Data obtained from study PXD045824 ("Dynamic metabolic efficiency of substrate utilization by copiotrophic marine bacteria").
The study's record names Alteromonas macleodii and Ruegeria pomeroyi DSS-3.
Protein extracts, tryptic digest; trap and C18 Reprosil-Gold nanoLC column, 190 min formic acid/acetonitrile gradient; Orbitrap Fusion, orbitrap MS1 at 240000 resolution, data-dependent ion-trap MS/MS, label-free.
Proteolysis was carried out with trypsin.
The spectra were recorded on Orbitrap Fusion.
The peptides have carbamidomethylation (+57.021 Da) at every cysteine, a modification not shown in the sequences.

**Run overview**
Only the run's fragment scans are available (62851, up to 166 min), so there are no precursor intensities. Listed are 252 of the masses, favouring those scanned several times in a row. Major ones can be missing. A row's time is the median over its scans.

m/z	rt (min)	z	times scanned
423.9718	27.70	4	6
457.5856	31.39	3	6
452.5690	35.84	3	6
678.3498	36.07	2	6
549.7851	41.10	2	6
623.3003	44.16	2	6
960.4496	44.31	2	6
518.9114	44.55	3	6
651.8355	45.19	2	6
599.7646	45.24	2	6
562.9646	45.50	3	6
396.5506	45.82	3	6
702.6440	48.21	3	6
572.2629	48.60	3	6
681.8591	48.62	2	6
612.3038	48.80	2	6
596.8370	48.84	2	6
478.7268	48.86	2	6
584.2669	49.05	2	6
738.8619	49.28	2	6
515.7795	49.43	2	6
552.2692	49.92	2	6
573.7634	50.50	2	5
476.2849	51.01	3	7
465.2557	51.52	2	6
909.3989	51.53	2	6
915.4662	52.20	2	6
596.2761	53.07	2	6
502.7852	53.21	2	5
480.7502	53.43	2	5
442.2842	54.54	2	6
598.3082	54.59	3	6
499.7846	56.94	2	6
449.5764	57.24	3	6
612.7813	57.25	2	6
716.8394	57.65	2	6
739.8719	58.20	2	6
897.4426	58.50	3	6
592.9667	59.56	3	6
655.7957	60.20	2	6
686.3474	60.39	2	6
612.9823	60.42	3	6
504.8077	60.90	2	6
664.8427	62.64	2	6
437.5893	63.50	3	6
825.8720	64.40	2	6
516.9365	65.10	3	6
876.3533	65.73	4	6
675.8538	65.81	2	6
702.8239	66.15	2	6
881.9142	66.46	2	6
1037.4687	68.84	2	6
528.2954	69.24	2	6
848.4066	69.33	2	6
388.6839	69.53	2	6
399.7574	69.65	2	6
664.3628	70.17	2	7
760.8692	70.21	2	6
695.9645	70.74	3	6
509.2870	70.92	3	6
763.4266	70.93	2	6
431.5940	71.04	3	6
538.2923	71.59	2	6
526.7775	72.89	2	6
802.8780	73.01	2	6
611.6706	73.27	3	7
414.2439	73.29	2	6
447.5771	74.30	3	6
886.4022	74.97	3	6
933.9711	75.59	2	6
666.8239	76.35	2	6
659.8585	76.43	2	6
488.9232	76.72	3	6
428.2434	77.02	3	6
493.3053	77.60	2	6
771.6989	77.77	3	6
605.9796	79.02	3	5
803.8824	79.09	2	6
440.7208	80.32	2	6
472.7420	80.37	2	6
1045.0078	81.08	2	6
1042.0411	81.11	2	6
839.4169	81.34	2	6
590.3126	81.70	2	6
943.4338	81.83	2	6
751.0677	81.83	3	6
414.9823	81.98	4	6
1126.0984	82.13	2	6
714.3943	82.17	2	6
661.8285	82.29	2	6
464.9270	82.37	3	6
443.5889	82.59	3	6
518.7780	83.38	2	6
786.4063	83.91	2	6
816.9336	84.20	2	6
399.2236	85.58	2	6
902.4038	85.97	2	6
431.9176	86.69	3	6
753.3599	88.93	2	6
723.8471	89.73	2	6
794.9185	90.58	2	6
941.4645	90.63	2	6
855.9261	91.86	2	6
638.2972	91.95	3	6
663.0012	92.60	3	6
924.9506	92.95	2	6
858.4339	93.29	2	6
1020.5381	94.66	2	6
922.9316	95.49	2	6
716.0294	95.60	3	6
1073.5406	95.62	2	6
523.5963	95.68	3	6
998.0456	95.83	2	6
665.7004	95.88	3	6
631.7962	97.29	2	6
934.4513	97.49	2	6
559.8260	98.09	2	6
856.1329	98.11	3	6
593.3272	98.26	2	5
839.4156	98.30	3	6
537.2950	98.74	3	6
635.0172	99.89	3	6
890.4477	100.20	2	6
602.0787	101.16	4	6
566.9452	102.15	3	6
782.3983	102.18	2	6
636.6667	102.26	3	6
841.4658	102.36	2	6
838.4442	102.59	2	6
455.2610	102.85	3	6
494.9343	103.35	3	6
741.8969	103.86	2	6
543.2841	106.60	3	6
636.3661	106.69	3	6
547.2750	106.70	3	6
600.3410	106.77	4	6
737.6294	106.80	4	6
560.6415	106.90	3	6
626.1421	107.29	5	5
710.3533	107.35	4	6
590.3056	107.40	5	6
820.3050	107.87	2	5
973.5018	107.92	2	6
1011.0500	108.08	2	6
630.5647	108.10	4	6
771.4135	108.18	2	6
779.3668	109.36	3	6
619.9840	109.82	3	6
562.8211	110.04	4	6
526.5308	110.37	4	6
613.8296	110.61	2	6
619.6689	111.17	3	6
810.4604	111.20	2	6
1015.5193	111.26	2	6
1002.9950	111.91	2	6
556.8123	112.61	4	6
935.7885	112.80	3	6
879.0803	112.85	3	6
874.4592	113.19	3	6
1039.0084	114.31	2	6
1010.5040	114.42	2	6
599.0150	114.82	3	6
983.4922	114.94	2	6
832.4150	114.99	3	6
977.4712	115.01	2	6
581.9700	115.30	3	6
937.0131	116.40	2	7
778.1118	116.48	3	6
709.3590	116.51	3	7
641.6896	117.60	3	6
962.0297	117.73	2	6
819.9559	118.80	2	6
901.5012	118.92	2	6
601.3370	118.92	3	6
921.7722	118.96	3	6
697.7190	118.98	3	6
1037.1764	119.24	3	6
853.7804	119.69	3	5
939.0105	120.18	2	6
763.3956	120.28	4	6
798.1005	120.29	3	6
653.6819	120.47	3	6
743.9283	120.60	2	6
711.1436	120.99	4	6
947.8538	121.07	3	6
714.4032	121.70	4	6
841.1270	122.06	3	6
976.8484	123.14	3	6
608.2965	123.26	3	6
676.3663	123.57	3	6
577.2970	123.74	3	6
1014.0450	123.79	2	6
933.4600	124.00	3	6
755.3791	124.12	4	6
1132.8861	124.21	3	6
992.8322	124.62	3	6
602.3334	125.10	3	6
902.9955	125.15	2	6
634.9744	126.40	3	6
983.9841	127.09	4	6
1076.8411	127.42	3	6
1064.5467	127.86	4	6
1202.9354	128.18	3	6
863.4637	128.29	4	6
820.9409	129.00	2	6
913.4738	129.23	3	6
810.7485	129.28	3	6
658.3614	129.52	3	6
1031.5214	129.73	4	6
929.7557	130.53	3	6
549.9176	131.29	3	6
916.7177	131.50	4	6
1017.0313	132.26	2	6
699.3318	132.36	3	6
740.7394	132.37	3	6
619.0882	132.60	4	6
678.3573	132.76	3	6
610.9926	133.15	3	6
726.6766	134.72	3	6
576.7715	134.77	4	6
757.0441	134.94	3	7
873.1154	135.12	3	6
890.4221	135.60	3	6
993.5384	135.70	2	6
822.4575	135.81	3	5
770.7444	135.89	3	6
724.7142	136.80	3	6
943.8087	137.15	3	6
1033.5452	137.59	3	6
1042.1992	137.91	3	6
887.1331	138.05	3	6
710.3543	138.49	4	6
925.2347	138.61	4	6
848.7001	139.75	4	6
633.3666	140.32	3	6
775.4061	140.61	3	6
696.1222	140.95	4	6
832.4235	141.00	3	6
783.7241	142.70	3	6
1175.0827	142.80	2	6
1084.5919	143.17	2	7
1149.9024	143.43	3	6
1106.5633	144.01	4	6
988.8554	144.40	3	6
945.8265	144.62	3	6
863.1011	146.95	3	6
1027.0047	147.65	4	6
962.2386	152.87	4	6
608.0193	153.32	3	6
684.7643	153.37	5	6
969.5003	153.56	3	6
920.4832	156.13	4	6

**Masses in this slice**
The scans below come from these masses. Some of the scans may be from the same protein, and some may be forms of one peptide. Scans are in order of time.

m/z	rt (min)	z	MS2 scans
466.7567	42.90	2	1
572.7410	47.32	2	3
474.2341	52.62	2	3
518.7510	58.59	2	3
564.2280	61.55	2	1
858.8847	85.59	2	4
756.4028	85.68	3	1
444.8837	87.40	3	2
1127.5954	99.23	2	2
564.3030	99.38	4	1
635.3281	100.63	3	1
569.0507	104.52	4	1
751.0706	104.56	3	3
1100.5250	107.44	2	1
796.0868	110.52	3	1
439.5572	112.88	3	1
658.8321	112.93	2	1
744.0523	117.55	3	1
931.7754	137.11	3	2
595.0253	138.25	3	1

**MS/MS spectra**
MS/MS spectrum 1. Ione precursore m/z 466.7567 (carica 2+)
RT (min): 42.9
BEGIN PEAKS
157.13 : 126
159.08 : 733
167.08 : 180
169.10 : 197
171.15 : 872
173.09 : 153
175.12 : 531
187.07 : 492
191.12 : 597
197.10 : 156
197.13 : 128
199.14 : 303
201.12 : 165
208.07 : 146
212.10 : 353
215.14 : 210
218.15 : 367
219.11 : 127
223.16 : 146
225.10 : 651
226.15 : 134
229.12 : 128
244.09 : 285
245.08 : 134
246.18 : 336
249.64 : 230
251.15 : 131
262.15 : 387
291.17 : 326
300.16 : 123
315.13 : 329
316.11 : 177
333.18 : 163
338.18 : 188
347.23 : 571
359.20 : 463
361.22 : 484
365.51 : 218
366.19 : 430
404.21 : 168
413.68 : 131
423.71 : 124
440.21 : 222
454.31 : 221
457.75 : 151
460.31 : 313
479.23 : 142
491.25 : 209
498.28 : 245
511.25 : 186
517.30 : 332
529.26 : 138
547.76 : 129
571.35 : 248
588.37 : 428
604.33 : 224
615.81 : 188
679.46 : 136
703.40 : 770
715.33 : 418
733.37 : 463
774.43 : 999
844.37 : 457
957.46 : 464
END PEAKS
Rank 1: GTADQLTVK, probability 0.99
Interpreted peaks: [(246.18, "y(2)"), (347.23, "y(3)"), (460.31, "y(4)"), (588.37, "y(5)"), (703.40, "y(6)"), (774.43, "y(7)"), (159.08, "b(2)"), (571.35, "y(5)-NH3"), (212.10, "b(3)-H2O"), (457.75, "precursor-H2O²⁺"), (315.13, "internal-ADQ")]
Probable co-eluting peptide: AFSHLEGCHVSR (3+), giving y(1) 175.12, b(2) 219.11, y(2) 262.15, y(3) 361.22, y(4) 498.28, y(6) 715.33, y(7) 844.37, y(8) 957.46

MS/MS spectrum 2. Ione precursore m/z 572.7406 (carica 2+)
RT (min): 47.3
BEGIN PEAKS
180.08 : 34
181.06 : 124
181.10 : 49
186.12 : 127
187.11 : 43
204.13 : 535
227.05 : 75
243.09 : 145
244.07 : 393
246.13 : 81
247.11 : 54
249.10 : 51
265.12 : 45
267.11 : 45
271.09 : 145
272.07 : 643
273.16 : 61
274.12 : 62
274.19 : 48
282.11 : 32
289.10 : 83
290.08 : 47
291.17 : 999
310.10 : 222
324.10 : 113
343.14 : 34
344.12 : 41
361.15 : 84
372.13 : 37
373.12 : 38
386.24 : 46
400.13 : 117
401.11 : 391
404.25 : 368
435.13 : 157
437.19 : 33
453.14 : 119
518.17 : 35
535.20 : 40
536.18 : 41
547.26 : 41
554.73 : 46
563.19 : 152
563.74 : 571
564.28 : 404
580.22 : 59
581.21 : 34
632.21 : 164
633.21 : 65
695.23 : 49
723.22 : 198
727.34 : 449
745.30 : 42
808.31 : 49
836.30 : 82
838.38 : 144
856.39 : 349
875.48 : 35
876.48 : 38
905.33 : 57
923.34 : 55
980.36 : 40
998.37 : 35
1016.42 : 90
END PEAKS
Rank 1: QCEYCLSGK, probability 0.99
Interpreted peaks: [(204.13, "y(2)"), (291.17, "y(3)"), (404.25, "y(4)"), (564.28, "y(5)"), (727.34, "y(6)"), (856.39, "y(7)"), (1016.42, "y(8)"), (289.10, "b(2)"), (998.37, "b(8)"), (186.12, "y(2)-H2O"), (187.11, "y(2)-NH3"), (273.16, "y(3)-H2O"), (386.24, "y(4)-H2O"), (547.26, "y(5)-NH3"), (838.38, "y(7)-H2O"), (271.09, "b(2)-H2O"), (272.07, "b(2)-NH3"), (400.13, "b(3)-H2O"), (401.11, "b(3)-NH3"), (563.19, "b(4)-H2O"), (723.22, "b(5)-H2O"), (836.30, "b(6)-H2O"), (923.34, "b(7)-H2O"), (980.36, "b(8)-H2O"), (563.74, "precursor-H2O²⁺"), (246.13, "internal-CL-CO"), (274.12, "internal-CL"), (290.08, "internal-CE"), (324.10, "internal-YC"), (343.14, "internal-CLS-H2O"), (361.15, "internal-CLS"), (435.13, "internal-CEY-H2O"), (437.19, "internal-YCL"), (453.14, "internal-CEY")]

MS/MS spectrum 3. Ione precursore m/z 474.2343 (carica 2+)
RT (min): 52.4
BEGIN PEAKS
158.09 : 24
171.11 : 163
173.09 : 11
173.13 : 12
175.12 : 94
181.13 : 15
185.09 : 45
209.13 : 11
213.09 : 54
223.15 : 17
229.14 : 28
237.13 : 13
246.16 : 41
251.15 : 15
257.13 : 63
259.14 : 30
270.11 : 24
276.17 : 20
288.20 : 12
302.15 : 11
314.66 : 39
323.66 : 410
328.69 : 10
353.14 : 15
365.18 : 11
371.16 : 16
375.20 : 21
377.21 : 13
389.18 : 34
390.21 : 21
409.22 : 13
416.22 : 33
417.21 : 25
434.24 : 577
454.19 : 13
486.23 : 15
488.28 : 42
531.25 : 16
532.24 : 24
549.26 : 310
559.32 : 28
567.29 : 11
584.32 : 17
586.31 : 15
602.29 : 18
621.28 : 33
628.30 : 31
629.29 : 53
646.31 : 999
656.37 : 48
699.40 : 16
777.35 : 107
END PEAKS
Rank 1: GLMPDGTTR, probability 0.99
Interpreted peaks: [(175.12, "y(1)"), (276.17, "y(2)"), (377.21, "y(3)"), (434.24, "y(4)"), (549.26, "y(5)"), (646.31, "y(6)"), (323.66, "y(6)²⁺"), (777.35, "y(7)"), (389.18, "y(7)²⁺"), (171.11, "b(2)"), (302.15, "b(3)"), (158.09, "y(1)-NH3"), (259.14, "y(2)-NH3"), (416.22, "y(4)-H2O"), (417.21, "y(4)-NH3"), (532.24, "y(5)-NH3"), (628.30, "y(6)-H2O"), (629.29, "y(6)-NH3"), (314.66, "y(6)-H2O²⁺"), (185.09, "internal-PD-CO"), (213.09, "internal-PD"), (270.11, "internal-PDG"), (371.16, "internal-PDGT")]
Probable co-eluting peptide: ATVHIKDPALEAR (3+), giving b(2) 173.09, y(2) 246.16, y(3) 375.20, b(4) 409.22, y(4) 488.28, y(5) 559.32, y(6) 656.37

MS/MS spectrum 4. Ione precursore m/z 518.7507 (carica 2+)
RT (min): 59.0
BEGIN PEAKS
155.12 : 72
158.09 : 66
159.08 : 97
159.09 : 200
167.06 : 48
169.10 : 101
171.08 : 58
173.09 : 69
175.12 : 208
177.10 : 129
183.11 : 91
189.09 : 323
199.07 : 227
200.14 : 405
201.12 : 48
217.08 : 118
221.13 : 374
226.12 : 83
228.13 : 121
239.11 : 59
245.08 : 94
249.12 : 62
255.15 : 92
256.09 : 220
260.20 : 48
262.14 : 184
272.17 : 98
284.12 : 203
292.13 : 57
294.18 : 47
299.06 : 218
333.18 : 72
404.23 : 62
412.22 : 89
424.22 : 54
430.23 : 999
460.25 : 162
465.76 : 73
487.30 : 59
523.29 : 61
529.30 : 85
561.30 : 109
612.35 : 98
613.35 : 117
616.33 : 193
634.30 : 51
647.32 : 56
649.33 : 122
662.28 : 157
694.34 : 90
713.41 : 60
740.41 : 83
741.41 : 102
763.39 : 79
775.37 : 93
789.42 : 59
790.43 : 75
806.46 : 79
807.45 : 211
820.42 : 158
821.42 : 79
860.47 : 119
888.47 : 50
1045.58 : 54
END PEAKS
Rank 1: DTGFSVPADK, probability 0.99
Interpreted peaks: [(262.14, "y(2)"), (333.18, "y(3)"), (430.23, "y(4)"), (529.30, "y(5)"), (616.33, "y(6)"), (763.39, "y(7)"), (820.42, "y(8)"), (217.08, "b(2)"), (775.37, "b(8)"), (412.22, "y(4)-H2O"), (199.07, "b(2)-H2O"), (256.09, "b(3)-H2O"), (189.09, "a(2)"), (284.12, "internal-PAD"), (292.13, "internal-GFS")]

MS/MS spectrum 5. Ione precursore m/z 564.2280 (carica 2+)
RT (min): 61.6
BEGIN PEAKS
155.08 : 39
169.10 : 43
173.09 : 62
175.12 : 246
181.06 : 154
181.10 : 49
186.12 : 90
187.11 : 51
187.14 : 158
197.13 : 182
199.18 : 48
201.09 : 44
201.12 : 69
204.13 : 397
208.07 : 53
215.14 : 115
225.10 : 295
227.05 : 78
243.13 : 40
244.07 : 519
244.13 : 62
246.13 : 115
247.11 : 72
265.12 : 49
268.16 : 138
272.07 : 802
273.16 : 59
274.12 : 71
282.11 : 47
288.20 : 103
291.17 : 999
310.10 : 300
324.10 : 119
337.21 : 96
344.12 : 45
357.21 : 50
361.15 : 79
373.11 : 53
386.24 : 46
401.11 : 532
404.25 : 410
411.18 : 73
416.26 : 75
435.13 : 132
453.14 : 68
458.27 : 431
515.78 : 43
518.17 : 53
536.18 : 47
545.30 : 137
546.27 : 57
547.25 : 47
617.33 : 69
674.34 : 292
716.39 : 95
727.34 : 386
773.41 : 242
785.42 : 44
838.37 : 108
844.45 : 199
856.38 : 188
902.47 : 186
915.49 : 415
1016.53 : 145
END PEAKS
Against scan 2, this peptide measures about 17.03 Da lighter. Shared peaks include scan 2's y(2), y(3), y(4), y(6) and y(7). Moved by the same mass: scan 2's b(2) to 272.07.
Rank 1: (-17.03)-QCEYCLSGK, probability 0.99
Interpreted peaks: [(204.13, "y(2)"), (291.17, "y(3)"), (404.25, "y(4)"), (727.34, "y(6)"), (856.38, "y(7)"), (272.07, "b(2)"), (401.11, "b(3)"), (186.12, "y(2)-H2O"), (187.11, "y(2)-NH3"), (273.16, "y(3)-H2O"), (386.24, "y(4)-H2O"), (546.27, "y(5)-H2O"), (547.25, "y(5)-NH3"), (838.37, "y(7)-H2O"), (244.07, "a(2)"), (373.11, "a(3)"), (201.12, "internal-LS"), (246.13, "internal-CL-CO"), (274.12, "internal-CL"), (324.10, "internal-YC"), (361.15, "internal-CLS"), (435.13, "internal-CEY-H2O"), (453.14, "internal-CEY")]

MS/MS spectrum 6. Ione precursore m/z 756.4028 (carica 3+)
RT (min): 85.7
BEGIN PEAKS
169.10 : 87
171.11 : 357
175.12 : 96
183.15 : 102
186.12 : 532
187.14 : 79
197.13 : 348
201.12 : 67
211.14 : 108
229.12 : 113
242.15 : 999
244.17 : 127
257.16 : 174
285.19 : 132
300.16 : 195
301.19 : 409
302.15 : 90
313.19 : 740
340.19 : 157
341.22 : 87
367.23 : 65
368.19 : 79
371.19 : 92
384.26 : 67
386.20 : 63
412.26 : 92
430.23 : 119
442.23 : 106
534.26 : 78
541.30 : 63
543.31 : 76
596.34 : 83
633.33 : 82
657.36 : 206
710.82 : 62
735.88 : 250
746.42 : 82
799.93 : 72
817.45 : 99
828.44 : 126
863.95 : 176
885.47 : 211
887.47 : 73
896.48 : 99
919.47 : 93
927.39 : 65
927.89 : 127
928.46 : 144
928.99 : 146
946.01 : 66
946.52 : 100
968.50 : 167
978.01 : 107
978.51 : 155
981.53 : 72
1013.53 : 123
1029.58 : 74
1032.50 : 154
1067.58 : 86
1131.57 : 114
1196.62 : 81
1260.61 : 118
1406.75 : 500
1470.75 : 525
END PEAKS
Rank 1: AAVAVEAGKPLEVM(+15.99)EVNLEGPK, probability 0.98
Interpreted peaks: [(244.17, "y(2)"), (301.19, "y(3)"), (430.23, "y(4)"), (543.31, "y(5)"), (657.36, "y(6)"), (885.47, "y(8)"), (1032.50, "y(9)"), (1131.57, "y(10)"), (1260.61, "y(11)"), (1470.75, "y(13)"), (735.88, "y(13)²⁺"), (799.93, "y(14)²⁺"), (828.44, "y(15)²⁺"), (863.95, "y(16)²⁺"), (978.01, "y(18)²⁺"), (1013.53, "y(19)²⁺"), (242.15, "b(3)"), (313.19, "b(4)"), (412.26, "b(5)"), (541.30, "b(6)"), (968.50, "y(9)-CH4SO"), (1067.58, "y(10)-CH4SO"), (1196.62, "y(11)-CH4SO"), (1406.75, "y(13)-CH4SO"), (946.01, "y(18)-CH4SO²⁺"), (981.53, "y(19)-CH4SO²⁺"), (285.19, "a(4)"), (384.26, "a(5)"), (171.11, "internal-AV"), (183.15, "internal-PL-CO"), (186.12, "internal-GK"), (201.12, "internal-VE-CO"), (211.14, "internal-PL"), (229.12, "internal-VE"), (257.16, "internal-AGK"), (300.16, "internal-AVE"), (340.19, "internal-PLE"), (341.22, "internal-AVAV"), (371.19, "internal-AVEA"), (386.20, "internal-EAGK"), (946.52, "y(18)-CH4SO²⁺ M+1"), (978.51, "y(18)²⁺ M+1")]

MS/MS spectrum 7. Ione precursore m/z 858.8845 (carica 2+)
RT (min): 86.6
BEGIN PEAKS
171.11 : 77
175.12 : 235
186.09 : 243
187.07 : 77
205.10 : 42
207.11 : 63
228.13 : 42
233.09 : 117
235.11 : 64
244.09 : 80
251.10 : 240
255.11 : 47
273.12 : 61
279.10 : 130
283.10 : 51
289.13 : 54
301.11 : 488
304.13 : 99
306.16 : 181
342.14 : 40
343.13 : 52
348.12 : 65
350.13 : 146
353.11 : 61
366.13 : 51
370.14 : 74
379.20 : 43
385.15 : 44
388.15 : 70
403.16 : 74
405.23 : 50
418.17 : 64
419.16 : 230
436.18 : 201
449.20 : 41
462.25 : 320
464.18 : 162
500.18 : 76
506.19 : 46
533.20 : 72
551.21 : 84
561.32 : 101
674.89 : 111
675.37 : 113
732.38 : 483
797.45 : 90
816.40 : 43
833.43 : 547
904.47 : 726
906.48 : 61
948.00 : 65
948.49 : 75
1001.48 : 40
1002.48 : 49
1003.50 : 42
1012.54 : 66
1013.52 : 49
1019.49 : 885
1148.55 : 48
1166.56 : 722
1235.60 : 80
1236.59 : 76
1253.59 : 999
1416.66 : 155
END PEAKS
Rank 1: GGADYSFDATGNVGVMR, probability 0.99
Interpreted peaks: [(175.12, "y(1)"), (306.16, "y(2)"), (405.23, "y(3)"), (462.25, "y(4)"), (561.32, "y(5)"), (732.38, "y(7)"), (833.43, "y(8)"), (904.47, "y(9)"), (1019.49, "y(10)"), (1166.56, "y(11)"), (1253.59, "y(12)"), (1416.66, "y(13)"), (186.09, "b(3)"), (301.11, "b(4)"), (464.18, "b(5)"), (551.21, "b(6)"), (289.13, "y(2)-NH3"), (816.40, "y(8)-NH3"), (1001.48, "y(10)-H2O"), (1148.55, "y(11)-H2O"), (283.10, "b(4)-H2O"), (533.20, "b(6)-H2O"), (273.12, "a(4)"), (436.18, "a(5)"), (187.07, "internal-AD"), (207.11, "internal-SF-CO"), (233.09, "internal-YS-H2O"), (235.11, "internal-SF"), (244.09, "internal-GAD"), (251.10, "internal-YS"), (279.10, "internal-DY"), (348.12, "internal-DYS-H2O"), (350.13, "internal-ADY"), (366.13, "internal-DYS"), (1002.48, "y(10)-H2O M+1")]

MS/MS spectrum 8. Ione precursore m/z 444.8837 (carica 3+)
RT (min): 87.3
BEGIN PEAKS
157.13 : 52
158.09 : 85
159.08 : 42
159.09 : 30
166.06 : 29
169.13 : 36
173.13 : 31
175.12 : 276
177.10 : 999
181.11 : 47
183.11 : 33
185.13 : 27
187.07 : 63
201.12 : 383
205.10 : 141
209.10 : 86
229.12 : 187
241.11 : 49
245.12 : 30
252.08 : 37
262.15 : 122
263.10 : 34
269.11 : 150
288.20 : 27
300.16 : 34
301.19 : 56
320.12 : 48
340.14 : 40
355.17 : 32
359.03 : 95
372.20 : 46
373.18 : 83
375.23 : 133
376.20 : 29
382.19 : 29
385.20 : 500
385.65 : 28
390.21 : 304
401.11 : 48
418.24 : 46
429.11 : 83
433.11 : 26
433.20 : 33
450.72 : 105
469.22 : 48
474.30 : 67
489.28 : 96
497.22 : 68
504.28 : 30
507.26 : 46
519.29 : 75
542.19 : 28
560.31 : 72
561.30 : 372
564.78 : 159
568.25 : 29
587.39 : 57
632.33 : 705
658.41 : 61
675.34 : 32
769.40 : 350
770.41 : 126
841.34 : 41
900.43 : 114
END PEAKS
Rank 1: GFDLMHAGESIR, probability 0.99
Interpreted peaks: [(175.12, "y(1)"), (288.20, "y(2)"), (375.23, "y(3)"), (504.28, "y(4)"), (561.30, "y(5)"), (632.33, "y(6)"), (769.40, "y(7)"), (385.20, "y(7)²⁺"), (900.43, "y(8)"), (450.72, "y(8)²⁺"), (507.26, "y(9)²⁺"), (564.78, "y(10)²⁺"), (205.10, "b(2)"), (320.12, "b(3)"), (158.09, "y(1)-NH3"), (376.20, "y(7)-H2O²⁺"), (177.10, "a(2)"), (159.08, "internal-GE-CO"), (173.13, "internal-SI-CO"), (181.11, "internal-HA-CO"), (183.11, "internal-SI-H2O"), (187.07, "internal-GE"), (201.12, "internal-SI"), (209.10, "internal-HA"), (229.12, "internal-DL"), (241.11, "internal-MH-CO"), (263.10, "internal-FD"), (269.11, "internal-MH"), (340.14, "internal-MHA"), (382.19, "internal-LMH"), (497.22, "internal-DLMH")]

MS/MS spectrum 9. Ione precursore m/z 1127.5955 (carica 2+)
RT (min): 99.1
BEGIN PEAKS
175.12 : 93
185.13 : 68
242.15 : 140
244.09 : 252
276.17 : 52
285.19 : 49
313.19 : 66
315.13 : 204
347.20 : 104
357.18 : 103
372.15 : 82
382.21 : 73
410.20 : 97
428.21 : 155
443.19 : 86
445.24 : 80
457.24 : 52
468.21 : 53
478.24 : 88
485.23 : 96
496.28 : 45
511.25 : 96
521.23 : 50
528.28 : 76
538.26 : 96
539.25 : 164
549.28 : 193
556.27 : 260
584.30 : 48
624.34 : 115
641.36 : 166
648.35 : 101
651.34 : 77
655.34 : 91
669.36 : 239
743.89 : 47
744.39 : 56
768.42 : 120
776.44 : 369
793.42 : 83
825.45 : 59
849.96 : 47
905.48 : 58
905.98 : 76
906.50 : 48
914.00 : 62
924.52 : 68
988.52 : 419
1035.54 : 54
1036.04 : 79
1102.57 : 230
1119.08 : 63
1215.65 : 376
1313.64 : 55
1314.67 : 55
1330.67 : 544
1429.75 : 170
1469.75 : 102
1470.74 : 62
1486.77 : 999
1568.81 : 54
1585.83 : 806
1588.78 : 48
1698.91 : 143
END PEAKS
Rank 1: LAGADQIVGVDLNPDKVAMATR, probability 0.99
Interpreted peaks: [(175.12, "y(1)"), (276.17, "y(2)"), (347.20, "y(3)"), (478.24, "y(4)"), (549.28, "y(5)"), (648.35, "y(6)"), (776.44, "y(7)"), (988.52, "y(9)"), (1102.57, "y(10)"), (1215.65, "y(11)"), (1330.67, "y(12)"), (1429.75, "y(13)"), (1486.77, "y(14)"), (743.89, "y(14)²⁺"), (1585.83, "y(15)"), (793.42, "y(15)²⁺"), (1698.91, "y(16)"), (849.96, "y(16)²⁺"), (914.00, "y(17)²⁺"), (1035.54, "y(20)²⁺"), (185.13, "b(2)"), (242.15, "b(3)"), (313.19, "b(4)"), (428.21, "b(5)"), (556.27, "b(6)"), (669.36, "b(7)"), (768.42, "b(8)"), (825.45, "b(9)"), (924.52, "b(10)"), (1313.64, "y(12)-NH3"), (1568.81, "y(15)-NH3"), (905.48, "y(17)-NH3²⁺"), (410.20, "b(5)-H2O"), (538.26, "b(6)-H2O"), (539.25, "b(6)-NH3"), (651.34, "b(7)-H2O"), (906.50, "b(10)-H2O"), (285.19, "a(4)"), (528.28, "a(6)"), (641.36, "a(7)"), (1119.08, "precursor-NH3²⁺"), (244.09, "internal-DQ"), (315.13, "internal-ADQ"), (357.18, "internal-DQI"), (372.15, "internal-GADQ"), (744.39, "y(14)²⁺ M+1"), (905.98, "y(17)-NH3²⁺ M+1"), (1036.04, "y(20)²⁺ M+1")]

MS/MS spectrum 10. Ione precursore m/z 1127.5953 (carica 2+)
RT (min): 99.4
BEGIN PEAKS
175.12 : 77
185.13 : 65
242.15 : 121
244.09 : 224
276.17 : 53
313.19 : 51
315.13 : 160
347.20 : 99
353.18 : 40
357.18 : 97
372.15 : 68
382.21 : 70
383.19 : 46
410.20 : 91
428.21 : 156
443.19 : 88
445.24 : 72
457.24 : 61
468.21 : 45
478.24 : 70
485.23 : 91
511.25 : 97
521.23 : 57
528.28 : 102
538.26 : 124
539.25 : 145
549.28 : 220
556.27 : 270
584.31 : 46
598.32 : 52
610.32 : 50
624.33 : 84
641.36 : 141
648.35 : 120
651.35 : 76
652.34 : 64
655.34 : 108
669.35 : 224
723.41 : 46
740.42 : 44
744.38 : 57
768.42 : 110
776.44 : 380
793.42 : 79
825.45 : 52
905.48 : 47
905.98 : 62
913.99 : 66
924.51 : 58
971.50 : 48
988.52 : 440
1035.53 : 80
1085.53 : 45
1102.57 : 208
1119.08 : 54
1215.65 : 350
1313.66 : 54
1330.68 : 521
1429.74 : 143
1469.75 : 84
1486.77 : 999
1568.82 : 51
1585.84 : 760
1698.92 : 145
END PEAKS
Same precursor as scan 9 and at about the same time. Shared peaks include that scan's y(12), y(13), y(14), y(15), y(15)²⁺, y(16), y(17)²⁺ and y(20)²⁺.
Rank 1: LAGADQIVGVDLNPDKVAMATR, probability 0.99
Interpreted peaks: [(175.12, "y(1)"), (276.17, "y(2)"), (347.20, "y(3)"), (478.24, "y(4)"), (549.28, "y(5)"), (648.35, "y(6)"), (776.44, "y(7)"), (988.52, "y(9)"), (1102.57, "y(10)"), (1215.65, "y(11)"), (1330.68, "y(12)"), (1429.74, "y(13)"), (1486.77, "y(14)"), (1585.84, "y(15)"), (793.42, "y(15)²⁺"), (1698.92, "y(16)"), (913.99, "y(17)²⁺"), (971.50, "y(18)²⁺"), (1035.53, "y(20)²⁺"), (185.13, "b(2)"), (242.15, "b(3)"), (313.19, "b(4)"), (428.21, "b(5)"), (556.27, "b(6)"), (669.35, "b(7)"), (768.42, "b(8)"), (825.45, "b(9)"), (924.51, "b(10)"), (1313.66, "y(12)-NH3"), (1469.75, "y(14)-NH3"), (1568.82, "y(15)-NH3"), (905.48, "y(17)-NH3²⁺"), (410.20, "b(5)-H2O"), (538.26, "b(6)-H2O"), (539.25, "b(6)-NH3"), (651.35, "b(7)-H2O"), (528.28, "a(6)"), (641.36, "a(7)"), (740.42, "a(8)"), (1119.08, "precursor-NH3²⁺"), (244.09, "internal-DQ"), (315.13, "internal-ADQ"), (357.18, "internal-DQI"), (372.15, "internal-GADQ"), (905.98, "y(17)-NH3²⁺ M+1")]

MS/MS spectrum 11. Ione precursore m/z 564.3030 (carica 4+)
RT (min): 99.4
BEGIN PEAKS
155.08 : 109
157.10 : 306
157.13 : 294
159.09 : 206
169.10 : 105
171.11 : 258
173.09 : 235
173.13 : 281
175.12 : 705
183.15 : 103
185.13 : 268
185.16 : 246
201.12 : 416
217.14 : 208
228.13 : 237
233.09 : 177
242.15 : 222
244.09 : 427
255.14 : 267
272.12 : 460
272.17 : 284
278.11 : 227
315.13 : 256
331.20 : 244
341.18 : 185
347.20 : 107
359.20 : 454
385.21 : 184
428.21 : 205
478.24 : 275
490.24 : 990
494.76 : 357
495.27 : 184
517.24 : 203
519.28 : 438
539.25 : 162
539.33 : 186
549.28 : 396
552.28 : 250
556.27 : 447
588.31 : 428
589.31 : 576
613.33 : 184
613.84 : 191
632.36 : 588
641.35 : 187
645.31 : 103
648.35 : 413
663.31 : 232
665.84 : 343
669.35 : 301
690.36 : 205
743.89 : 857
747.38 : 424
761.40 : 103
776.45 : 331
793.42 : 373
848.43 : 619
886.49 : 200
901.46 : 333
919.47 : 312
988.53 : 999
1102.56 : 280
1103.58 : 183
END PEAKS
Same neutral mass as scan 9, in a different charge state and at about the same time. The peaks in common include that scan's y(4), y(5), y(6), y(7), y(9), y(10), y(14)²⁺ and y(15)²⁺.
Rank 1: LAGADQIVGVDLNPDKVAMATR, probability 0.99
Interpreted peaks: [(175.12, "y(1)"), (347.20, "y(3)"), (478.24, "y(4)"), (549.28, "y(5)"), (648.35, "y(6)"), (776.45, "y(7)"), (988.53, "y(9)"), (494.76, "y(9)²⁺"), (1102.56, "y(10)"), (665.84, "y(12)²⁺"), (743.89, "y(14)²⁺"), (793.42, "y(15)²⁺"), (185.13, "b(2)"), (242.15, "b(3)"), (428.21, "b(5)"), (556.27, "b(6)"), (669.35, "b(7)"), (539.25, "b(6)-NH3"), (157.13, "a(2)"), (244.09, "internal-GAD"), (272.12, "internal-GVD"), (315.13, "internal-ADQ"), (341.18, "internal-PDK"), (385.21, "internal-GVDL")]

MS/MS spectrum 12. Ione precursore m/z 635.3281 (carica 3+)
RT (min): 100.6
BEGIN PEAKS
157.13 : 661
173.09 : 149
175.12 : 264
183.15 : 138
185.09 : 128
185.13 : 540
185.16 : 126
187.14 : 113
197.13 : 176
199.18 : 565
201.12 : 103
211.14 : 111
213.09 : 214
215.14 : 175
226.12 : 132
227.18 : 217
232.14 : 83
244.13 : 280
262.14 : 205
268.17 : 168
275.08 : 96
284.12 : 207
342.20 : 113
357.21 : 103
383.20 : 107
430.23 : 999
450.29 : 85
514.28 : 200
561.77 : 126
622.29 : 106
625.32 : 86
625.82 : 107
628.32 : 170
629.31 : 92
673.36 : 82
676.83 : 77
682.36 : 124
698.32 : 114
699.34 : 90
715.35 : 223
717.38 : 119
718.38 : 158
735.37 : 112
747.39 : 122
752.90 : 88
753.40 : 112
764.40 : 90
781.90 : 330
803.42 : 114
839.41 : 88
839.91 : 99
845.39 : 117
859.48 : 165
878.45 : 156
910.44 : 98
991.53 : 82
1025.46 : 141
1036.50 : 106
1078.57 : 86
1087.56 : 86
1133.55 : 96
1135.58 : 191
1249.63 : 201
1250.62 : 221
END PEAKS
Rank 1: ILDPLGMKDTGFSVPADK, probability 0.90
Interpreted peaks: [(262.14, "y(2)"), (430.23, "y(4)"), (1036.50, "y(10)"), (676.83, "y(13)²⁺"), (781.90, "y(15)²⁺"), (839.41, "y(16)²⁺"), (227.18, "b(2)"), (342.20, "b(3)"), (244.13, "y(2)-H2O"), (199.18, "a(2)"), (268.17, "internal-PLG"), (284.12, "internal-PAD"), (839.91, "y(16)²⁺ M+1")]
Probable co-eluting peptide: ALLTAALNGSLNNAEFRK (3+), giving b(2) 185.13, y(6) 764.40, y(7) 878.45, y(8) 991.53, y(9) 1078.57, y(10) 1135.58, y(11) 1249.63

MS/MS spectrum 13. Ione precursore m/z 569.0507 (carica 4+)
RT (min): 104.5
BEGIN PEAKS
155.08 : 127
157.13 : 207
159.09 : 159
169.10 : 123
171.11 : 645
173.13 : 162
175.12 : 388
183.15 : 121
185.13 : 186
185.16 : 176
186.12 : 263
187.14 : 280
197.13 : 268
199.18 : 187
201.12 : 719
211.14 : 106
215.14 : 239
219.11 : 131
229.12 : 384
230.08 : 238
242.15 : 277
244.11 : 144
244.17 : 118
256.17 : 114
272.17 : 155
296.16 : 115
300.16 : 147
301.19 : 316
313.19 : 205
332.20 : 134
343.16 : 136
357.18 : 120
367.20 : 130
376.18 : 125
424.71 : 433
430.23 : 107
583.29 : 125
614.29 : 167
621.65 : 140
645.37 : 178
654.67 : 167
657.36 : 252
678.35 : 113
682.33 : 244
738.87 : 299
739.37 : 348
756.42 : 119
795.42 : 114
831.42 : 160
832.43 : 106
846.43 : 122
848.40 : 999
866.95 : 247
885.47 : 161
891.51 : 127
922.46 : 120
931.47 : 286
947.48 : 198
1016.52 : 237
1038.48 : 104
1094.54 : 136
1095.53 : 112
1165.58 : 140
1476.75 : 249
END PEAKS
Against scan 6, this peptide measures about 5.99 Da heavier. The peaks in common include that scan's b(3), b(4), y(2), y(3), y(4), y(6) and y(8). Shifted by that mass, divided by the ion's charge: that scan's y(13) to 1476.75, y(13)²⁺ to 738.87, y(16)²⁺ to 866.95.
Rank 1: AAVAVEAGKPLEVMEVNLEGPK, carrying a sodium ion in place of a proton (+21.982 Da) at an undetermined site, probability 0.90
Interpreted peaks: [(244.17, "y(2)"), (301.19, "y(3)"), (430.23, "y(4)"), (657.36, "y(6)"), (756.42, "y(7)"), (885.47, "y(8)"), (1476.75, "y(13)"), (738.87, "y(13)²⁺"), (866.95, "y(16)²⁺"), (931.47, "y(17)²⁺"), (242.15, "b(3)"), (313.19, "b(4)"), (922.46, "y(17)-H2O²⁺"), (300.16, "internal-AVE"), (343.16, "internal-EVN"), (357.18, "internal-NLE")]

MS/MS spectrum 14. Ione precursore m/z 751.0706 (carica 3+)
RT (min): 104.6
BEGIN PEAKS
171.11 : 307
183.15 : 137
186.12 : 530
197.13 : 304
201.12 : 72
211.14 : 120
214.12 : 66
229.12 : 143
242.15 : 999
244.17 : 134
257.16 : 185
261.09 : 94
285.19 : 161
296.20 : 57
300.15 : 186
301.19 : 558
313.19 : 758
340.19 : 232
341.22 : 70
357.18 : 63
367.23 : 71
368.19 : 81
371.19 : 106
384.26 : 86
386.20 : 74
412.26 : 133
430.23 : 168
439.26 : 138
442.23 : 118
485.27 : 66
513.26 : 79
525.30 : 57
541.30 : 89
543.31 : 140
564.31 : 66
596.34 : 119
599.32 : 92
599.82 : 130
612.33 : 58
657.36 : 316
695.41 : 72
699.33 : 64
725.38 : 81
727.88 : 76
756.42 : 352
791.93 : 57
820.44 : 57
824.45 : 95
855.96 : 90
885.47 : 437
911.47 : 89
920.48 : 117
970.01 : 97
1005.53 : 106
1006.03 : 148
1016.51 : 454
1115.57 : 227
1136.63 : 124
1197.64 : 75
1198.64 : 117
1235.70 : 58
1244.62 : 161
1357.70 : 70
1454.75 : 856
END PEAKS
Compared with scan 6, this peptide measures about 16.00 Da lighter. The peaks in common include that scan's b(5), b(6), y(2), y(3), y(4), y(5), y(6) and y(8). Moved by the same mass, divided by the ion's charge: scan 6's y(9) to 1016.51, y(10) to 1115.57, y(11) to 1244.62, y(13) to 1454.75, y(13)²⁺ to 727.88.
Rank 1: AAVAVEAGKPLEVMEVNLEGPK, probability 0.99
Interpreted peaks: [(244.17, "y(2)"), (301.19, "y(3)"), (430.23, "y(4)"), (543.31, "y(5)"), (657.36, "y(6)"), (756.42, "y(7)"), (885.47, "y(8)"), (1016.51, "y(9)"), (1115.57, "y(10)"), (1244.62, "y(11)"), (1357.70, "y(12)"), (1454.75, "y(13)"), (727.88, "y(13)²⁺"), (791.93, "y(14)²⁺"), (820.44, "y(15)²⁺"), (855.96, "y(16)²⁺"), (920.48, "y(17)²⁺"), (970.01, "y(18)²⁺"), (1005.53, "y(19)²⁺"), (242.15, "b(3)"), (313.19, "b(4)"), (412.26, "b(5)"), (541.30, "b(6)"), (612.33, "b(7)"), (1136.63, "b(12)"), (1235.70, "b(13)"), (525.30, "y(5)-H2O"), (911.47, "y(17)-H2O²⁺"), (285.19, "a(4)"), (384.26, "a(5)"), (171.11, "internal-AV"), (183.15, "internal-PL-CO"), (186.12, "internal-GK"), (201.12, "internal-VE-CO"), (211.14, "internal-PL"), (214.12, "internal-VN"), (229.12, "internal-VE"), (257.16, "internal-AGK"), (261.09, "internal-ME"), (300.15, "internal-AVE"), (340.19, "internal-PLE"), (341.22, "internal-AVAV"), (357.18, "internal-NLE"), (371.19, "internal-AVEA"), (386.20, "internal-EAGK"), (439.26, "internal-PLEV"), (699.33, "internal-PLEVME"), (1006.03, "y(19)²⁺ M+1")]

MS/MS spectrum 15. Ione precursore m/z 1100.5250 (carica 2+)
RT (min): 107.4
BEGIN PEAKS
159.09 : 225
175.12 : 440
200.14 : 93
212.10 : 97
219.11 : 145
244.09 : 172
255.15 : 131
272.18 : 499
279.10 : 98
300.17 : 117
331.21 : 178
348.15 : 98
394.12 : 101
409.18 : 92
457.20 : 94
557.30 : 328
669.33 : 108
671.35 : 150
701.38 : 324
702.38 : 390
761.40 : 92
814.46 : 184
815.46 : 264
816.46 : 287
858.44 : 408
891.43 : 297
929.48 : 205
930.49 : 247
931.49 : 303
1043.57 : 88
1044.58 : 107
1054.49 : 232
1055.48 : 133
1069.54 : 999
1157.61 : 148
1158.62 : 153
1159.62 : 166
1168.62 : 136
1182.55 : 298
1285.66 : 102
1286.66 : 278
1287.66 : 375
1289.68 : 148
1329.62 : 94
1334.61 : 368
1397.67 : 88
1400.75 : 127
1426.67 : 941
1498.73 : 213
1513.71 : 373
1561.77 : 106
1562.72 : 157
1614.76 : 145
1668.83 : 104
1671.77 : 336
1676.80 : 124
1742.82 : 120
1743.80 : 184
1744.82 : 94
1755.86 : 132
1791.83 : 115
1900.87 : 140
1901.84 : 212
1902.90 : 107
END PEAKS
Rank 1: WIGTAGTSPFGAYGYNPEGVR, probability 0.99
Interpreted peaks: [(175.12, "y(1)"), (331.21, "y(3)"), (557.30, "y(5)"), (671.35, "y(6)"), (891.43, "y(8)"), (1054.49, "y(9)"), (1182.55, "y(11)"), (1329.62, "y(12)"), (1426.67, "y(13)"), (1513.71, "y(14)"), (1614.76, "y(15)"), (1671.77, "y(16)"), (1742.82, "y(17)"), (1900.87, "y(19)"), (300.17, "b(2)"), (669.33, "b(7)-H2O"), (272.18, "a(2)"), (159.09, "imm(W)")]

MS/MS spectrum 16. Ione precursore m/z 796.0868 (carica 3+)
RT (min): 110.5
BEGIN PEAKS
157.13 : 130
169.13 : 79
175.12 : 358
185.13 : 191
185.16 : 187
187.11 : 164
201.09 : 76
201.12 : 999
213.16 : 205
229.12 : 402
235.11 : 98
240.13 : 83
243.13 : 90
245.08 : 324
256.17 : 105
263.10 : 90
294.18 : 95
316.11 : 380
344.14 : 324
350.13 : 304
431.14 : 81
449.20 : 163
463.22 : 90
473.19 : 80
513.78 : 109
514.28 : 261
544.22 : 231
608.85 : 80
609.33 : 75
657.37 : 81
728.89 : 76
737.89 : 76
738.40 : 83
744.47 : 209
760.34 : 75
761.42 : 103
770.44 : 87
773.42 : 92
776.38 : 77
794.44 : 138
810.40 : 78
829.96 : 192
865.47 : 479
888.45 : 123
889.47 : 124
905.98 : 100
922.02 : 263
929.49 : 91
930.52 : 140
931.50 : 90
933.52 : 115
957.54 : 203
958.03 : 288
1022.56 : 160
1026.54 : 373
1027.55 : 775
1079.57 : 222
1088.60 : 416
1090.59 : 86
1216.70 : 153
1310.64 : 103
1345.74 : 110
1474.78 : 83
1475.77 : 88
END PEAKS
Rank 1: DLDEAIAALEEKGTADQLTVKR, probability 0.99
Interpreted peaks: [(175.12, "y(1)"), (744.47, "y(6)"), (1088.60, "y(10)"), (1216.70, "y(11)"), (608.85, "y(11)²⁺"), (1345.74, "y(12)"), (1474.78, "y(13)"), (737.89, "y(13)²⁺"), (794.44, "y(14)²⁺"), (829.96, "y(15)²⁺"), (865.47, "y(16)²⁺"), (922.02, "y(17)²⁺"), (957.54, "y(18)²⁺"), (1079.57, "y(20)²⁺"), (229.12, "b(2)"), (344.14, "b(3)"), (473.19, "b(4)"), (544.22, "b(5)"), (728.89, "y(13)-H2O²⁺"), (201.12, "a(2)"), (157.13, "internal-AI-CO"), (185.13, "internal-AI"), (201.09, "internal-EA"), (243.13, "internal-LE"), (245.08, "internal-DE"), (256.17, "internal-AIA"), (316.11, "internal-DEA"), (738.40, "y(13)²⁺ M+1"), (958.03, "y(18)²⁺ M+1"), (1475.77, "y(13) M+1")]

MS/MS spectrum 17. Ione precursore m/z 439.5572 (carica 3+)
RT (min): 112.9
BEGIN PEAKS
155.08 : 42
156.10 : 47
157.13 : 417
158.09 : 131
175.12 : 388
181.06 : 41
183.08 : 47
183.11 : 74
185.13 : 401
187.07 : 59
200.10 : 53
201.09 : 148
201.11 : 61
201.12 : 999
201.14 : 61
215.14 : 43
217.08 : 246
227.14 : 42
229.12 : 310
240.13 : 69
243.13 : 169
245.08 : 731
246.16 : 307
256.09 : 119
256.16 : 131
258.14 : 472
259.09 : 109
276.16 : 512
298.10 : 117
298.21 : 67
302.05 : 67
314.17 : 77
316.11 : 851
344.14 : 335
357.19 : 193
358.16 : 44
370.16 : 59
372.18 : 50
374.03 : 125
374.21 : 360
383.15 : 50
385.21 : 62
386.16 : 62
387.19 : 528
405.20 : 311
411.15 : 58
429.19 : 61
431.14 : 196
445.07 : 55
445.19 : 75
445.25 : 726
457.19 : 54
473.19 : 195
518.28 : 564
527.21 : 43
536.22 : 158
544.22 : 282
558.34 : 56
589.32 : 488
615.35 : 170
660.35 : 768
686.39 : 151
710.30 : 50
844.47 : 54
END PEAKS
Compared with scan 16, the neutral mass is about 1069.59 Da lighter. Shared peaks include that scan's b(2), b(3), b(4) and b(5). Shifted by that mass: that scan's y(13) to 405.20 (y(3) here).
Rank 1: DLDEAIAALEEK, probability 0.99
Interpreted peaks: [(276.16, "y(2)"), (405.20, "y(3)"), (518.28, "y(4)"), (589.32, "y(5)"), (660.35, "y(6)"), (844.47, "y(8)"), (229.12, "b(2)"), (344.14, "b(3)"), (473.19, "b(4)"), (544.22, "b(5)"), (258.14, "y(2)-H2O"), (387.19, "y(3)-H2O"), (201.12, "a(2)"), (445.19, "a(4)"), (157.13, "internal-AI-CO"), (183.08, "internal-EA-H2O"), (185.13, "internal-AI"), (201.09, "internal-EA"), (215.14, "internal-LE-CO"), (217.08, "internal-DE-CO"), (243.13, "internal-LE"), (245.08, "internal-DE"), (256.16, "internal-AIA"), (259.09, "internal-EE"), (298.10, "internal-DEA-H2O"), (314.17, "internal-EAI"), (316.11, "internal-DEA"), (358.16, "internal-LDE"), (372.18, "internal-LEE"), (385.21, "internal-EAIA")]

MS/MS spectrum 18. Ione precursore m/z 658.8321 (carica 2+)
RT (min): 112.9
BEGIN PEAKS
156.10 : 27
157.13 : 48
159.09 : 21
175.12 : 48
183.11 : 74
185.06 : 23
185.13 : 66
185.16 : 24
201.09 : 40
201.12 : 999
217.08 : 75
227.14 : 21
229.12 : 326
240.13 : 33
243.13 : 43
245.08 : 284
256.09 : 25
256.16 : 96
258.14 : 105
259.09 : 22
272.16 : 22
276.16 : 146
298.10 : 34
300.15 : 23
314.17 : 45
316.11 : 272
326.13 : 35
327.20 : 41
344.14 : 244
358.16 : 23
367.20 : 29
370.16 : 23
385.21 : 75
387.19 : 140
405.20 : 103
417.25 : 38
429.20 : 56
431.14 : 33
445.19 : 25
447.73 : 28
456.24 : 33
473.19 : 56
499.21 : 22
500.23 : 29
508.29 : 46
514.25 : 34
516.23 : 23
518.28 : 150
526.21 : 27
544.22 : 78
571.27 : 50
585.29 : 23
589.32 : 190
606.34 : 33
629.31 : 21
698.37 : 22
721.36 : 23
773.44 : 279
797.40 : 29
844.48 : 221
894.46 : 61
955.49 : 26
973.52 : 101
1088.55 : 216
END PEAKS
Same neutral mass as scan 17, at another charge and at about the same time. Shared peaks include scan 17's b(3), b(4), b(5), y(2), y(3), y(4), y(5) and y(8).
Rank 1: DLDEAIAALEEK, probability 0.99
Interpreted peaks: [(276.16, "y(2)"), (405.20, "y(3)"), (518.28, "y(4)"), (589.32, "y(5)"), (773.44, "y(7)"), (844.48, "y(8)"), (973.52, "y(9)"), (1088.55, "y(10)"), (229.12, "b(2)"), (344.14, "b(3)"), (473.19, "b(4)"), (544.22, "b(5)"), (258.14, "y(2)-H2O"), (387.19, "y(3)-H2O"), (326.13, "b(3)-H2O"), (526.21, "b(5)-H2O"), (894.46, "b(9)-H2O"), (201.12, "a(2)"), (445.19, "a(4)"), (516.23, "a(5)"), (157.13, "internal-AI-CO"), (185.13, "internal-AI"), (201.09, "internal-EA"), (217.08, "internal-DE-CO"), (243.13, "internal-LE"), (245.08, "internal-DE"), (256.16, "internal-AIA"), (259.09, "internal-EE"), (298.10, "internal-DEA-H2O"), (314.17, "internal-EAI"), (316.11, "internal-DEA"), (327.20, "internal-AIAA"), (358.16, "internal-LDE"), (385.21, "internal-EAIA"), (429.20, "internal-LDEA")]

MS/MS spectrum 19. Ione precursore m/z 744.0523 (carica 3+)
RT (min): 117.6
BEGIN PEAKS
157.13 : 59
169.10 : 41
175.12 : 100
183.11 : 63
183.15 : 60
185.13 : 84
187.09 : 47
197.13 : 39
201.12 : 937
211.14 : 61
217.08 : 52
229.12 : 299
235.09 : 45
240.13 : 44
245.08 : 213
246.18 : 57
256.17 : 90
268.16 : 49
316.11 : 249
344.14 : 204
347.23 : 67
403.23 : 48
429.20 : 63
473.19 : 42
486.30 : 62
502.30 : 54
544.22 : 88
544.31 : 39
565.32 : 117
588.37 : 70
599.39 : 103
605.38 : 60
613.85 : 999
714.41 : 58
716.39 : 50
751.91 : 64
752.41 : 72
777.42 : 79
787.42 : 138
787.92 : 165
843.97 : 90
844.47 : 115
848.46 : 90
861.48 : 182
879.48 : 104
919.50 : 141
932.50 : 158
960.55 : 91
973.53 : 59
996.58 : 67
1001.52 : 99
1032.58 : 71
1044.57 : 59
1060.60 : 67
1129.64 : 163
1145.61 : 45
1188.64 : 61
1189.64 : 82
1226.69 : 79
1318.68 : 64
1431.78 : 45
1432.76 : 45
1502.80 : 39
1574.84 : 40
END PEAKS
Relative to scan 16, this peptide measures about 156.10 Da lighter. Recurring here: that scan's b(2), b(3), b(4) and b(5). Moved by the same mass: that scan's y(6) to 588.37 (y(5) here), y(10) to 932.50 (y(9) here), y(11) to 1060.60 (y(10) here), y(12) to 1189.64 (y(11) here), y(13) to 1318.68 (y(12) here).
Rank 1: DLDEAIAALEEKGTADQLTVK, probability 0.99
Interpreted peaks: [(246.18, "y(2)"), (347.23, "y(3)"), (588.37, "y(5)"), (932.50, "y(9)"), (1060.60, "y(10)"), (1189.64, "y(11)"), (1318.68, "y(12)"), (1431.78, "y(13)"), (716.39, "y(13)²⁺"), (1502.80, "y(14)"), (751.91, "y(14)²⁺"), (787.42, "y(15)²⁺"), (843.97, "y(16)²⁺"), (879.48, "y(17)²⁺"), (1001.52, "y(19)²⁺"), (229.12, "b(2)"), (344.14, "b(3)"), (473.19, "b(4)"), (544.22, "b(5)"), (201.12, "a(2)"), (256.17, "internal-AIA"), (316.11, "internal-DEA"), (429.20, "internal-LDEA"), (752.41, "y(14)²⁺ M+1"), (787.92, "y(15)²⁺ M+1"), (844.47, "y(16)²⁺ M+1")]
Probable co-eluting peptide: GVSGPMVFDLPLTR (2+), giving y(1) 175.12, y(4) 486.30, y(5) 599.39, y(6) 714.41, y(7) 861.48, y(8) 960.55, y(10) 1188.64

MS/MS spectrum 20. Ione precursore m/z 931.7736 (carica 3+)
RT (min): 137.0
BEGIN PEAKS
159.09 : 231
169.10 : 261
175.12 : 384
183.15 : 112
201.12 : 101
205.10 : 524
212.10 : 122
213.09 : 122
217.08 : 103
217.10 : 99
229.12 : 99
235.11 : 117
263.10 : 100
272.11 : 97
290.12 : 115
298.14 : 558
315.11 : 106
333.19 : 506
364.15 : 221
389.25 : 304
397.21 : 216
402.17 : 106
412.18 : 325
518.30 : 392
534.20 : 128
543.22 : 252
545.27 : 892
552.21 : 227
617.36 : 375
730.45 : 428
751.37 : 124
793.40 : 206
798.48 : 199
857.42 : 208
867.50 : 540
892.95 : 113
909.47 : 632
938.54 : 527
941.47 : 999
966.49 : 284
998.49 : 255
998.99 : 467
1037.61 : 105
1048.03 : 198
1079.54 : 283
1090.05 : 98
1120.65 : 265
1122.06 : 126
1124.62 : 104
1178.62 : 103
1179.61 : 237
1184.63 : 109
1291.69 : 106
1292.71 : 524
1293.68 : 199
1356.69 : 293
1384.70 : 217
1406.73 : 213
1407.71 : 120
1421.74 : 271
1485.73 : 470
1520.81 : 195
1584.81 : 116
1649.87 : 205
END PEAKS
Rank 1: FGMTDFVNPAEVEGDM(+15.99)VAHLVELTR, probability 0.99
Interpreted peaks: [(175.12, "y(1)"), (389.25, "y(3)"), (518.30, "y(4)"), (617.36, "y(5)"), (730.45, "y(6)"), (867.50, "y(7)"), (938.54, "y(8)"), (1037.61, "y(9)"), (1184.63, "y(10)"), (1356.69, "y(12)"), (1485.73, "y(13)"), (1584.81, "y(14)"), (857.42, "y(15)²⁺"), (892.95, "y(16)²⁺"), (941.47, "y(17)²⁺"), (998.49, "y(18)²⁺"), (1048.03, "y(19)²⁺"), (205.10, "b(2)"), (552.21, "b(5)"), (1120.65, "y(10)-CH4SO"), (1421.74, "y(13)-CH4SO"), (1520.81, "y(14)-CH4SO"), (909.47, "y(17)-CH4SO²⁺"), (966.49, "y(18)-CH4SO²⁺"), (534.20, "b(5)-H2O"), (169.10, "internal-PA"), (201.12, "internal-EV-CO"), (212.10, "internal-NP"), (217.08, "internal-TD"), (229.12, "internal-EV"), (235.11, "internal-DF-CO"), (263.10, "internal-DF"), (272.11, "internal-GMT-H2O"), (290.12, "internal-GMT"), (298.14, "internal-PAE"), (364.15, "internal-TDF"), (397.21, "internal-PAEV"), (412.18, "internal-NPAE"), (998.99, "y(18)²⁺ M+1")]
Probable co-eluting peptide: GSEVGAHILSGAVLDPCGLDALIPDWK (3+), giving y(2) 333.19, y(4) 545.27, b(8) 751.37, b(13) 1178.62, y(12) 1384.70, b(15) 1406.73

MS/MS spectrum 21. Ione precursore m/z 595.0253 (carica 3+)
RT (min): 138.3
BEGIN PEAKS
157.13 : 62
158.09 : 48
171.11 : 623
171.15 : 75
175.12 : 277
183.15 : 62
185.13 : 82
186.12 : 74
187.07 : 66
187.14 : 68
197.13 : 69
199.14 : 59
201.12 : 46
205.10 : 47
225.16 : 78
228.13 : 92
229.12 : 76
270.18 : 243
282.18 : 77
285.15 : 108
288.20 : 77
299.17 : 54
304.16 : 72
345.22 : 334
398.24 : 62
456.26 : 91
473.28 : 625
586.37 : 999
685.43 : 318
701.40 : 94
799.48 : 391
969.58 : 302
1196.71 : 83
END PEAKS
Rank 1: AVVFGLGGIGLNVIQGLR, probability 0.99
Interpreted peaks: [(175.12, "y(1)"), (288.20, "y(2)"), (345.22, "y(3)"), (473.28, "y(4)"), (586.37, "y(5)"), (685.43, "y(6)"), (799.48, "y(7)"), (969.58, "y(9)"), (1196.71, "y(12)"), (171.11, "b(2)"), (270.18, "b(3)"), (701.40, "b(8)"), (158.09, "y(1)-NH3"), (456.26, "b(5)-H2O"), (171.15, "internal-VV-CO"), (199.14, "internal-VV"), (205.10, "internal-FG"), (228.13, "internal-LN"), (285.15, "internal-GLN"), (299.17, "internal-IQG"), (304.16, "internal-VFG"), (398.24, "internal-IGLN")]

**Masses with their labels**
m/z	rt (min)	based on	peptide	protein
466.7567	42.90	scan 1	GTADQLTVK	DUF465 domain-containing protein (Q5LV08)
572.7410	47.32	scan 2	QCEYCLSGK	S-(hydroxymethyl)glutathione dehydrogenase (Q5LLS1)
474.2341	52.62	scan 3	GLMPDGTTR	S-(hydroxymethyl)glutathione dehydrogenase (Q5LLS1)
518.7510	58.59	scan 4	DTGFSVPADK	Beta-lactamase (Q5LSX3)
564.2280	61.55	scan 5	(-17.03)-QCEYCLSGK	S-(hydroxymethyl)glutathione dehydrogenase (Q5LLS1)
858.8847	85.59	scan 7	GGADYSFDATGNVGVMR	S-(hydroxymethyl)glutathione dehydrogenase (Q5LLS1)
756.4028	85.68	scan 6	AAVAVEAGKPLEVM(+15.99)EVNLEGPK	S-(hydroxymethyl)glutathione dehydrogenase (Q5LLS1)
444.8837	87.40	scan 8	GFDLMHAGESIR	S-(hydroxymethyl)glutathione dehydrogenase (Q5LLS1)
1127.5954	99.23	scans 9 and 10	LAGADQIVGVDLNPDKVAMATR	S-(hydroxymethyl)glutathione dehydrogenase (Q5LLS1)
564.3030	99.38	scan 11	LAGADQIVGVDLNPDKVAMATR	S-(hydroxymethyl)glutathione dehydrogenase (Q5LLS1)
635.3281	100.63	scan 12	ILDPLGMKDTGFSVPADK	Beta-lactamase (Q5LSX3)
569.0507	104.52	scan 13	AAVAVEAGKPLEVMEVNLEGPK and a sodium ion in place of a proton (+21.982 Da), position not fixed by the fragments	S-(hydroxymethyl)glutathione dehydrogenase (Q5LLS1)
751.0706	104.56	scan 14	AAVAVEAGKPLEVMEVNLEGPK	S-(hydroxymethyl)glutathione dehydrogenase (Q5LLS1)
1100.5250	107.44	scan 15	WIGTAGTSPFGAYGYNPEGVR	VWA containing CoxE family protein (Q5LQH5)
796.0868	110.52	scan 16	DLDEAIAALEEKGTADQLTVKR	DUF465 domain-containing protein (Q5LV08)
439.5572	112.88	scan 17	DLDEAIAALEEK	DUF465 domain-containing protein (Q5LV08)
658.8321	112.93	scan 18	DLDEAIAALEEK	DUF465 domain-containing protein (Q5LV08)
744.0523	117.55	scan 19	DLDEAIAALEEKGTADQLTVK	DUF465 domain-containing protein (Q5LV08)
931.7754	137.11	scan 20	FGMTDFVNPAEVEGDM(+15.99)VAHLVELTR	S-(hydroxymethyl)glutathione dehydrogenase (Q5LLS1)
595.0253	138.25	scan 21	AVVFGLGGIGLNVIQGLR	S-(hydroxymethyl)glutathione dehydrogenase (Q5LLS1)

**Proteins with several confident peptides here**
- Scans 1, 16, 17, 18 and 19: 4 peptides of DUF465 domain-containing protein (SPO0894, Q5LV08). These scans cover residues 37-58 of its 83 residues.
- Scans 2, 3, 5, 6, 7, 8, 9, 10, 11, 13, 14, 20 and 21: 8 peptides of S-(hydroxymethyl)glutathione dehydrogenase (SPO3850, Q5LLS1). These scans cover residues 5-26, 94-102, 116-124, 191-272 and 354-365 of its 370 residues.
- Scans 4 and 12: 2 peptides of Beta-lactamase (SPO1641, Q5LSX3). These scans cover residues 214-231 of its 398 residues.